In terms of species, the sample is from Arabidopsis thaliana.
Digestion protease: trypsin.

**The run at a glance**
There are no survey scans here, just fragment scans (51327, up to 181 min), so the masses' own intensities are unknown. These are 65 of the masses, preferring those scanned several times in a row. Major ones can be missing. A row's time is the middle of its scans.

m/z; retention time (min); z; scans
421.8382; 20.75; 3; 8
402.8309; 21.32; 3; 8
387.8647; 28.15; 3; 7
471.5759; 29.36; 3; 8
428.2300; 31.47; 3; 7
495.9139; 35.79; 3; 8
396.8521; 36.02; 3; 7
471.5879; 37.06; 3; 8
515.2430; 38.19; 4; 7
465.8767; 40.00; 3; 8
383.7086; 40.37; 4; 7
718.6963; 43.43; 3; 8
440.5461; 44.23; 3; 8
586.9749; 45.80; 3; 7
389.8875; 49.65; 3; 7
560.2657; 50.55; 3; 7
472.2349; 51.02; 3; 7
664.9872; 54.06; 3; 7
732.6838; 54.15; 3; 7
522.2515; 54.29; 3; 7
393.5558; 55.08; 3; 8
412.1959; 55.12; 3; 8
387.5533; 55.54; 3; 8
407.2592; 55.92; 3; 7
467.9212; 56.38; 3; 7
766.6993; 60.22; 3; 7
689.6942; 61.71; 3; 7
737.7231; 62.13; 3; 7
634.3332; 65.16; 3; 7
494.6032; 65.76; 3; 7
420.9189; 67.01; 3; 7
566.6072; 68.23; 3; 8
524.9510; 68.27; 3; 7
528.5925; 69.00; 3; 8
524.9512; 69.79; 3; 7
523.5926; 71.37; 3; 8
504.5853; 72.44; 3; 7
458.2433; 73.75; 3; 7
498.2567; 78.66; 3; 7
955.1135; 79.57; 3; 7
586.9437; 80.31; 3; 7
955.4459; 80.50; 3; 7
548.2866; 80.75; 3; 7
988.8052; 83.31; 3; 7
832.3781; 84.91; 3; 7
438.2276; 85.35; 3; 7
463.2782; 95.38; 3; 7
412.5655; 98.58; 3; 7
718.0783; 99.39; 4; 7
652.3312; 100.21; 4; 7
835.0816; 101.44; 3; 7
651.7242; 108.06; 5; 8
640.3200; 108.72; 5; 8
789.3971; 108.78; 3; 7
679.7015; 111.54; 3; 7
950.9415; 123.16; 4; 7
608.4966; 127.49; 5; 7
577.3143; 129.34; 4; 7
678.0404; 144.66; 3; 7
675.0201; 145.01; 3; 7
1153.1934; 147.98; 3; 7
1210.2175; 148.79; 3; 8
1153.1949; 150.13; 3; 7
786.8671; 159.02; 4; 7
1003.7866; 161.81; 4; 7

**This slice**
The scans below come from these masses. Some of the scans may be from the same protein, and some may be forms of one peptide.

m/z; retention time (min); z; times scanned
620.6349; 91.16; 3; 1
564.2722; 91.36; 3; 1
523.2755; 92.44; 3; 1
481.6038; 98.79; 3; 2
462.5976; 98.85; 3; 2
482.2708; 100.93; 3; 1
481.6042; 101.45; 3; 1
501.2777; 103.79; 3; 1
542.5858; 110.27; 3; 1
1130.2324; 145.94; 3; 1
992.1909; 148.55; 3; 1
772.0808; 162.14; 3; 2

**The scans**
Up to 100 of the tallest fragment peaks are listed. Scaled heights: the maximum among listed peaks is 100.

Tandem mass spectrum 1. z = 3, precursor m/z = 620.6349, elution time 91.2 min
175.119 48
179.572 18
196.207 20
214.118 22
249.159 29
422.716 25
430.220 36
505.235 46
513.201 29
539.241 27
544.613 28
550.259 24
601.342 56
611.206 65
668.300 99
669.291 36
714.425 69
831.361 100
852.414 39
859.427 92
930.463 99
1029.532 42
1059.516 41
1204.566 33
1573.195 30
ID: RPETIFDAVYYDNTR 99%
Fragment ions: 831.36 y6, 668.30 y5, 930.46 b8, 859.43 b7, 175.12 y1, 505.24 y4, 1029.53 b9, 430.22 b7^2+

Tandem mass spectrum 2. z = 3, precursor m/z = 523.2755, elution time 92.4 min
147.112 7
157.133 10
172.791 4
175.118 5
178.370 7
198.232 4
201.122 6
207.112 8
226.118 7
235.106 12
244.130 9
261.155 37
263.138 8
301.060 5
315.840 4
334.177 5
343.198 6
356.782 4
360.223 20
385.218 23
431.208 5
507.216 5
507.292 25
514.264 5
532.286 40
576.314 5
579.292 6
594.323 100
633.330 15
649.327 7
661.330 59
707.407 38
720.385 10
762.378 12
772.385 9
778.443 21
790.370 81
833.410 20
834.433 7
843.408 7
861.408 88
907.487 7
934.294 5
ID: RVEFEEAISFVNK 99%
Fragment ions: 594.32 y5, 861.41 b7, 790.37 b6, 661.33 b5, 532.29 b4, 707.41 y6, 261.16 y2, 507.29 y4, 385.22 b3, 778.44 y7, 360.22 y3, 833.41 a7, 633.33 a5, 235.11 SF internal, 762.38 a6, 244.13 y2-NH3, 207.11 SF-CO internal, 907.49 y8, 147.11 y1, 201.12 IS internal, 343.20 y3-NH3, 334.18 SFV internal, 431.21 b7^2+, 576.31 y5-H2O

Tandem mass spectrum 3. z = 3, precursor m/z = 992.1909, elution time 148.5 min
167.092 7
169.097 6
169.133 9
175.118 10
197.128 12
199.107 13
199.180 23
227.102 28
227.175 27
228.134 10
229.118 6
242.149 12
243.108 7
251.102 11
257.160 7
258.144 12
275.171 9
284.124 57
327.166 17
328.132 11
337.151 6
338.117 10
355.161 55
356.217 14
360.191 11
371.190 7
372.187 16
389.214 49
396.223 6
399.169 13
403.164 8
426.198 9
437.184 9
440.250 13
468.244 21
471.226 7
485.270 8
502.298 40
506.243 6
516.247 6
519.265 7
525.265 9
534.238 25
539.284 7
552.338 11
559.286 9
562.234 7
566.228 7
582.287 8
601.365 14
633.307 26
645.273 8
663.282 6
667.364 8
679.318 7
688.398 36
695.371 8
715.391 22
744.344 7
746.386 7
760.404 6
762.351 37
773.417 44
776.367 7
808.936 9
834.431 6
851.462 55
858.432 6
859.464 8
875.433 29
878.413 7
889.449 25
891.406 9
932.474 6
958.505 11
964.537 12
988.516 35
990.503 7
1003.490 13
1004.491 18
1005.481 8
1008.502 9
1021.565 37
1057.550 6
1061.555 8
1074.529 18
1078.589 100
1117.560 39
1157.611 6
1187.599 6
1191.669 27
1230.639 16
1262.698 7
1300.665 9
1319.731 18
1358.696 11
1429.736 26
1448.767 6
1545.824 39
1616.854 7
ID: none found

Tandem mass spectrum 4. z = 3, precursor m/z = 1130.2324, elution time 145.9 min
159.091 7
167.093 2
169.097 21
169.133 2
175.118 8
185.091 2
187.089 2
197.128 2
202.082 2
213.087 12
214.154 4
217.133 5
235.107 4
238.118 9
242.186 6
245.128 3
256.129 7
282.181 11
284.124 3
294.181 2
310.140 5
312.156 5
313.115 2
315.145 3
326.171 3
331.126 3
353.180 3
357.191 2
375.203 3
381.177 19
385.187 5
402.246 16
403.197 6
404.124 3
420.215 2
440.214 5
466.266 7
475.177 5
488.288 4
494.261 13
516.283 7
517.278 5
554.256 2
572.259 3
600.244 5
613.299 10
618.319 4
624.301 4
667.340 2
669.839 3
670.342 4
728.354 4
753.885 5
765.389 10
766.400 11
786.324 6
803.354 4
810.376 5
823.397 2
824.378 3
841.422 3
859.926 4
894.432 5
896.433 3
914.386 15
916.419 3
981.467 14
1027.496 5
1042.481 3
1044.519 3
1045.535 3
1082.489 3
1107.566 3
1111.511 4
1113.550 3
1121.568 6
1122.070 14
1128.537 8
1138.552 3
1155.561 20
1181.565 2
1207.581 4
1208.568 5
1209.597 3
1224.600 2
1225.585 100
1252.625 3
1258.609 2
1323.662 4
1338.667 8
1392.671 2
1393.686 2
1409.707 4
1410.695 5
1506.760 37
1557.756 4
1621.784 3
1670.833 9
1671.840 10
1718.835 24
ID: LKPVDQC(+57.02)WQPASFLPDPALPFSEFTDQVR 99%
Fragment ions: 1225.59 y10, 1506.76 y13, 1718.84 y15, 169.10 PA internal, 1155.56 b9, 381.18 PDPA internal, 402.25 y3, 1122.07 b20-H2O^2+, 981.47 y8, 494.26 PDPAL internal, 213.09 PD internal, 282.18 PAL internal, 765.39 y6, 1671.84 b14 isotope, 613.30 y10^2+, 238.12 PAS-H2O internal, 1670.83 b14, 175.12 y1, 1338.67 y11, 1128.54 y9, 159.09 W immonium, 256.13 PAS internal, 516.28 PASFL internal, 242.19 b2, 403.20 PASF internal, 786.32 PVDQC(+57.02)W internal, 753.89 y13^2+, 1027.50 b8, 475.18 QC(+57.02)W internal, 440.21 PVDQ internal, 217.13 PF-CO internal, 1410.70 b12, 600.24 PVDQC(+57.02) internal, 312.16 PVD internal, 517.28 y4, 310.14 PDP internal, 1208.57 y10-NH3, 894.43 y7, 1409.71 y12, 859.93 y15^2+, 618.32 y5, 1557.76 b13, 1323.66 b11, 235.11 SF internal, 1111.51 y9-NH3, 670.34 y11^2+ isotope, 1207.58 y10-H2O, 284.12 DPA internal, 245.13 PF internal, 669.84 y11^2+, 841.42 b7, 326.17 LPD internal, 315.15 WQ internal, 1252.63 b10, 1138.55 b9-NH3, 1621.78 y14, 404.12 DQC(+57.02) internal, 1393.69 b12-H2O isotope, 197.13 PV internal, 1392.67 b12-H2O, 169.13 PV-CO internal, 185.09 PD-CO internal

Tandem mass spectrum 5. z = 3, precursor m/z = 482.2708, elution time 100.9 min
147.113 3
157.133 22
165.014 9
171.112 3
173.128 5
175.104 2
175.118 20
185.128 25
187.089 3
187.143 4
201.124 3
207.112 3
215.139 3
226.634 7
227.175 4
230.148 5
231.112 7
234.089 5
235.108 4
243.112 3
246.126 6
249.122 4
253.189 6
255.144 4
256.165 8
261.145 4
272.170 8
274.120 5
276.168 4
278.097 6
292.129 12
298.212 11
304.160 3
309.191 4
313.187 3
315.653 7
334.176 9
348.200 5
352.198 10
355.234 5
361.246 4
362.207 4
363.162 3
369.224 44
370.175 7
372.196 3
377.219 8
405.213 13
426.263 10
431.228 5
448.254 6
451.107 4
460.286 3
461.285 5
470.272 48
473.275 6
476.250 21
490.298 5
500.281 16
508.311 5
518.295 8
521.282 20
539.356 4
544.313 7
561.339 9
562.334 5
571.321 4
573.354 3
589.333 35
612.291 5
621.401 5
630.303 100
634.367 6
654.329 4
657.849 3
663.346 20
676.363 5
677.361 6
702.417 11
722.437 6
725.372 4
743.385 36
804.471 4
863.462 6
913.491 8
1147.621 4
ID: LAIAYGIIC(+57.02)TPPR 99%
Fragment ions: 630.30 y5, 470.27 y4, 369.22 y3, 743.39 y6, 589.33 b6, 185.13 b2, 157.13 a2, 175.12 y1, 405.21 IAYG internal, 292.13 AYG internal, 298.21 b3, 702.42 b7, 352.20 y3-NH3, 561.34 a6, 334.18 YGI internal, 913.49 y8, 256.17 AIA internal, 272.17 y2, 315.65 y5^2+, 226.63 y4-H2O^2+, 246.13 IC(+57.02)-CO internal, 612.29 y5-H2O, 274.12 IC(+57.02) internal, 255.14 y2-NH3, 571.32 b6-H2O, 725.37 y6-H2O, 235.11 AY internal, 227.18 II internal, 207.11 AY-CO internal, 372.20 y6^2+, 657.85 y12-NH3^2+, 171.11 GI internal

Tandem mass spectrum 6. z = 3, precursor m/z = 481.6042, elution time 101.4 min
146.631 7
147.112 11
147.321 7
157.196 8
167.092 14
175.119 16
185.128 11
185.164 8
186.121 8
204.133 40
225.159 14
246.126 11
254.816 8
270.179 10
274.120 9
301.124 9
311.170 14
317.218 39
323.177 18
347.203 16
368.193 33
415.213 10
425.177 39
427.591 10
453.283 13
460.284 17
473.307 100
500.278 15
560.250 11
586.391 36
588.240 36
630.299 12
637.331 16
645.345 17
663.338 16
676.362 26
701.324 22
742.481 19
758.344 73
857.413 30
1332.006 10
ID: (+57.02)-TEHYLGVLGVLGK 50%; alternatively TEH(+57.02)YLGVLGVLGK 20%; alternatively something unlisted 30%
Localization is not certain.
Fragment ions (best match): 473.31 y5, 758.34 b6, 204.13 y2, 317.22 y3, 425.18 b3, 586.39 y6, 588.24 b4, 857.41 b7, 701.32 b5, 742.48 y8, 147.11 y1, 270.18 LGV internal

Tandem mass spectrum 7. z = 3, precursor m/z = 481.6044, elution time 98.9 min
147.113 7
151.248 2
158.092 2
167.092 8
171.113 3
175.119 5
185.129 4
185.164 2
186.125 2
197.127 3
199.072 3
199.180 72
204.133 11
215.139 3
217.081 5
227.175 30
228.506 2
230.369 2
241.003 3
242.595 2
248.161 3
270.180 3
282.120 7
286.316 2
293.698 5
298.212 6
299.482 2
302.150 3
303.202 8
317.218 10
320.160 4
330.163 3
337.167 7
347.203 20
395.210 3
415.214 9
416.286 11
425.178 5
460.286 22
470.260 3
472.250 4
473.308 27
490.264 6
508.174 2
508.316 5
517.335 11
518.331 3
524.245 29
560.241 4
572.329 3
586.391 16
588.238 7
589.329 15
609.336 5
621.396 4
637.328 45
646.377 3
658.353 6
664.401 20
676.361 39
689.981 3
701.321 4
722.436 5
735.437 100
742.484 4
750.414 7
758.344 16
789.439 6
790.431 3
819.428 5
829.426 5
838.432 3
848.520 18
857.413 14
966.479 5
ID: (+57.02)-TEHYLGVLGVLGK 35%; alternatively TEH(+57.02)YLGVLGVLGK 30%; alternatively TE(+57.02)HYLGVLGVLGK 5%; alternatively something unlisted 30%
Localization is not certain.
Fragment ions (best match): 473.31 y5, 586.39 y6, 758.34 b6, 857.41 b7, 204.13 y2, 416.29 y4, 317.22 y3, 147.11 y1, 588.24 b4, 425.18 b3, 293.70 y6^2+, 560.24 a4, 701.32 b5, 742.48 y8, 186.13 y2-H2O

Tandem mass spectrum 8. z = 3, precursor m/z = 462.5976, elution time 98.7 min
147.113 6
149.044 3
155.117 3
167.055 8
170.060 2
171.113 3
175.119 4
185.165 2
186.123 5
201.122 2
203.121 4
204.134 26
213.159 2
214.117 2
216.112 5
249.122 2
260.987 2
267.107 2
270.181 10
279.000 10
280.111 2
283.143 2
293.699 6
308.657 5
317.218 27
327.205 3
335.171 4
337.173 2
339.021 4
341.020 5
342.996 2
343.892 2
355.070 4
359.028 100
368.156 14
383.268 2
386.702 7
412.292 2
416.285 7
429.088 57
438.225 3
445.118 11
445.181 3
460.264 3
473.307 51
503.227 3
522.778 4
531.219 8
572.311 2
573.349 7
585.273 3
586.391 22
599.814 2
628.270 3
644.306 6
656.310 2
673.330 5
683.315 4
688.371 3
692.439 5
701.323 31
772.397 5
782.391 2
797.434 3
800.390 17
ID: TEHYLGVLGVLGK 99%
Fragment ions: 473.31 y5, 701.32 b6, 317.22 y3, 204.13 y2, 586.39 y6, 800.39 b7, 368.16 b3, 270.18 LGV internal, 531.22 b4, 416.29 y4, 644.31 b5, 147.11 y1, 293.70 y6^2+, 673.33 a6, 772.40 a7, 186.12 y2-H2O, 683.32 b6-H2O, 327.21 GVLG internal, 503.23 a4

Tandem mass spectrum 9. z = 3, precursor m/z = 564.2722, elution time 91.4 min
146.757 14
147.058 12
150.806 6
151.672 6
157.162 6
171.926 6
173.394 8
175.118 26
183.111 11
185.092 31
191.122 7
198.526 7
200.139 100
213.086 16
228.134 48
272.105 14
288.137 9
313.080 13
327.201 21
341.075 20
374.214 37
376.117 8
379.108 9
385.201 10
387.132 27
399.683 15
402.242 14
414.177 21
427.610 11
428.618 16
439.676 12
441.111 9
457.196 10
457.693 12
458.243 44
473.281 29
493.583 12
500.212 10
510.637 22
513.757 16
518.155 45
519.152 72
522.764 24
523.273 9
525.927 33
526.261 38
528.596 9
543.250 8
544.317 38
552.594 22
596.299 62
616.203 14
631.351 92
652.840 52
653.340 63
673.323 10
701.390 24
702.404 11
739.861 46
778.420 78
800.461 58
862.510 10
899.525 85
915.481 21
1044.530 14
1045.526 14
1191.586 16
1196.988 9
ID: no reliable match

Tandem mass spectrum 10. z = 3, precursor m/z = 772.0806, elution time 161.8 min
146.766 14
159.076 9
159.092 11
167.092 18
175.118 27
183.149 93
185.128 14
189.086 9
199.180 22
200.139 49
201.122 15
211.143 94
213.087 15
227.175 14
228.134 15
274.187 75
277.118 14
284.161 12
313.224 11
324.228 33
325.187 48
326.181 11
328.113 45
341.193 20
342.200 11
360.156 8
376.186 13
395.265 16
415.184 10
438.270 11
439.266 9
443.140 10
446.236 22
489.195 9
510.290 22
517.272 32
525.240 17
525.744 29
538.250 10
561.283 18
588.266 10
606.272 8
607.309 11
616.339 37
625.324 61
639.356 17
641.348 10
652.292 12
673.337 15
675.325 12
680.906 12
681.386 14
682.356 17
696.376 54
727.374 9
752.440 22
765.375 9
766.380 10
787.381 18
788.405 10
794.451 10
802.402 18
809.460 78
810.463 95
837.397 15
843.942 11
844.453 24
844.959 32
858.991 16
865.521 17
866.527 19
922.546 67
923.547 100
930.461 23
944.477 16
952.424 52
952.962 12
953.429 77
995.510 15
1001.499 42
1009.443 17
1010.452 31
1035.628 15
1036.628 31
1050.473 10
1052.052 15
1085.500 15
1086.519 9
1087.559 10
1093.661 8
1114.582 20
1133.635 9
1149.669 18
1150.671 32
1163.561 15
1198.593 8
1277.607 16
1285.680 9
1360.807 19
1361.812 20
ID: STLTDSLVAAAGIIAQE(+57.02)VAGDVR 40%; alternatively something unlisted 60%
Fragment ions: 274.19 y2, 1001.50 y9, 616.34 y6, 517.27 y5, 175.12 y1, 930.46 y8, 446.24 y4, 1114.58 y10, 802.40 y7, 284.16 b3-H2O, 1087.56 b12, 189.09 b2

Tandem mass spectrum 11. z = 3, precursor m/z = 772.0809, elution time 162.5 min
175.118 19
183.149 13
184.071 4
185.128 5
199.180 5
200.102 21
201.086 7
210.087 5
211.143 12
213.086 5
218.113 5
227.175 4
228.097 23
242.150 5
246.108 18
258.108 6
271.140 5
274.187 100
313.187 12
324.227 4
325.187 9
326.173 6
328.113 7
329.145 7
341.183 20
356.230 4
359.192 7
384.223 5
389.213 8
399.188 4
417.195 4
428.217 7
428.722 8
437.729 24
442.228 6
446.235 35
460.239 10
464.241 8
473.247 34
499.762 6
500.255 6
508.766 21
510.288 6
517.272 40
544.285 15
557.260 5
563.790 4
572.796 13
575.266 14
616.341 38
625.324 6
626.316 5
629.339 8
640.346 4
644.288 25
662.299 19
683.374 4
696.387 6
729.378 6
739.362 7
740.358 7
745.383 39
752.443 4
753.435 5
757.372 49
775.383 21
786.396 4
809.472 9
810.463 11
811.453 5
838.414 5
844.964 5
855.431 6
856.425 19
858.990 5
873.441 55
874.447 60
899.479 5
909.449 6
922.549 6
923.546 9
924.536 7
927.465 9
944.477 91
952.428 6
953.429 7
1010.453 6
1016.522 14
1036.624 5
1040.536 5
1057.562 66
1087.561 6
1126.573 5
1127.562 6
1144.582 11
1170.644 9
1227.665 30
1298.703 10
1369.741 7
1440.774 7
ID: (+57.02)-STLTDSLVAAAGIIAQEVAGDVR 30%; alternatively something unlisted 70%
Fragment ions: 274.19 y2, 944.48 y9, 1057.56 y10, 874.45 b8, 873.44 y8, 757.37 b7-H2O, 517.27 y5, 745.38 y7, 616.34 y6, 446.24 y4, 1227.67 y12, 644.29 b6-H2O, 228.10 b2-H2O, 200.10 AQ internal, 775.38 b7, 341.18 b3-H2O, 175.12 y1, 662.30 b6, 246.11 b2, 1016.52 b10, 575.27 b5, 313.19 IAQ internal, 1144.58 b12, 1298.70 y13, 460.24 b4, 1170.64 y11, 389.21 y3, 359.19 b3, 329.15 AQE internal, 1369.74 y14, 1440.77 y15, 442.23 b4-H2O, 1087.56 b11, 855.43 y8-H2O, 258.11 QE internal, 185.13 IA internal, 218.11 a2, 199.18 II-CO internal, 557.26 b5-H2O, 271.14 AAAG internal, 242.15 VAA internal, 1040.54 y10-NH3, 1126.57 b12-H2O, 417.20 LTDS internal, 227.18 II internal

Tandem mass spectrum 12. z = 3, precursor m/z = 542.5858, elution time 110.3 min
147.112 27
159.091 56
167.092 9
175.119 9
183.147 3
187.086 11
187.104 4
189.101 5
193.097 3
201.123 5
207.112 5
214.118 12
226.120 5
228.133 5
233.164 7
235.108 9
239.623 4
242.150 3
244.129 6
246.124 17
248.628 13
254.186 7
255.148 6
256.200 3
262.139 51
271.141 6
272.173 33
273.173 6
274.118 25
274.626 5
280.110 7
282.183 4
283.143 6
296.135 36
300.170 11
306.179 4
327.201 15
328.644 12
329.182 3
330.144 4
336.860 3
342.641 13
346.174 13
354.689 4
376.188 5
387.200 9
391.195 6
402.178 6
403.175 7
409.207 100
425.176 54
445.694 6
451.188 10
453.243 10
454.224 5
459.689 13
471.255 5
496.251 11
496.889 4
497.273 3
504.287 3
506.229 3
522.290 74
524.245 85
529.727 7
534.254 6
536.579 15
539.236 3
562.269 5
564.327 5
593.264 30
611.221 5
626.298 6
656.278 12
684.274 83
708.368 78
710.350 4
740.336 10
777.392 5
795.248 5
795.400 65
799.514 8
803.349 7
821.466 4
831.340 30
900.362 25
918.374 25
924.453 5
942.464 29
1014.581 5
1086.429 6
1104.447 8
ID: TH(+57.02)EVC(+57.02)FSWIFDK 55%; alternatively (+57.02)-THEVC(+57.02)FSWIFDK 15%; alternatively something unlisted 30%
Localization is not certain.
Fragment ions (best match): 409.21 y3, 524.25 b4, 684.27 b5, 708.37 y5, 522.29 y4, 795.40 y6, 159.09 W immonium, 425.18 b3, 262.14 y2, 296.14 b2, 272.17 WI-CO internal, 831.34 b6, 942.46 y7, 147.11 y1, 274.12 SW internal, 900.36 b7-H2O, 918.37 b7, 246.12 SW-CO internal, 536.58 parent-H2O^3+, 459.69 b7^2+, 346.17 y5-NH3^2+, 342.64 b5^2+, 656.28 a5, 300.17 WI internal, 496.25 a4, 387.20 SWI internal, 235.11 FS internal, 1104.45 b8, 803.35 a6, 391.20 y3-H2O, 244.13 y2-H2O, 376.19 IFD internal, 924.45 y7-H2O, 207.11 FS-CO internal, 777.39 y6-H2O, 354.69 y5^2+, 506.23 b4-H2O

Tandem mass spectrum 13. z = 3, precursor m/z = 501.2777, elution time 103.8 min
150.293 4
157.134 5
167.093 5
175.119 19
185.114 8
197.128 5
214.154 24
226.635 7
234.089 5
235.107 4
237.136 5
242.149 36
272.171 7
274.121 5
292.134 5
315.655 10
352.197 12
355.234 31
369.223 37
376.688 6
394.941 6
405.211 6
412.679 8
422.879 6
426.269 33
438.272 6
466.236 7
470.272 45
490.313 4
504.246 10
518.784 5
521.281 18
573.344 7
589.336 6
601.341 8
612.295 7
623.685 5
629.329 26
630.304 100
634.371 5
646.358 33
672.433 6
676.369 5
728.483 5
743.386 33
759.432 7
Compared with scan 5, this peptide measures about 57.02 Da heavier. Recurring here: scan 5's y1, y2, y3, y4, y5, y5^2+ and y6. Shifted by that mass: scan 5's b2 to 242.15, b3 to 355.23, b6 to 646.36, b7 to 759.43.
ID: (+57.02)-LAIAYGIIC(+57.02)TPPR 75%; alternatively something unlisted 25%
Fragment ions: 630.30 y5, 470.27 y4, 369.22 y3, 242.15 b2, 646.36 b6, 743.39 y6, 426.27 b4, 355.23 b3, 214.15 a2, 175.12 y1, 352.20 y3-NH3, 315.66 y5^2+, 185.11 y3^2+, 226.64 y4-H2O^2+, 612.30 y5-H2O, 759.43 b7, 272.17 y2, 405.21 IAYG internal, 589.34 b5, 274.12 IC(+57.02) internal, 235.11 AY internal

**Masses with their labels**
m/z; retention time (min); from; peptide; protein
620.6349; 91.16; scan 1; RPETIFDAVYYDNTR; SNL3
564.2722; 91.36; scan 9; no label; -
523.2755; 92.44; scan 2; RVEFEEAISFVNK; SNL3
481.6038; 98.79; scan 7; (+57.02)-TEHYLGVLGVLGK (only a guess); PCMP-H66, if the peptide is right
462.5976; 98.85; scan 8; TEHYLGVLGVLGK; PCMP-H66
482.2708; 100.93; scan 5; LAIAYGIIC(+57.02)TPPR; PCMP-H66
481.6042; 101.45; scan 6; (+57.02)-TEHYLGVLGVLGK (only a guess); PCMP-H66, if the peptide is right
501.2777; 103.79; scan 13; (+57.02)-LAIAYGIIC(+57.02)TPPR (uncertain); PCMP-H66, if the peptide is right
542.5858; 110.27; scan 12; TH(+57.02)EVC(+57.02)FSWIFDK (uncertain); S-ACP-DES6, if the peptide is right
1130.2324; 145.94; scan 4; LKPVDQC(+57.02)WQPASFLPDPALPFSEFTDQVR; S-ACP-DES6
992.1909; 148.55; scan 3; no label; -
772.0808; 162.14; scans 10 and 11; STLTDSLVAAAGIIAQE(+57.02)VAGDVR (only a guess); LOS1, if the peptide is right

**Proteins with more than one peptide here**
- Scans 1 and 2: 2 peptides of Paired amphipathic helix protein Sin3-like 3 (SNL3, O48686). These scans cover residues 95-107 and 1171-1185 of its 1330 residues.
- Scans 5 and 8: 2 peptides of Pentatricopeptide repeat-containing protein At2g15690, mitochondrial (PCMP-H66, Q9ZQE5). These scans cover residues 373-385 and 515-527 of its 579 residues. Scans 6, 7 and 13 may belong here too.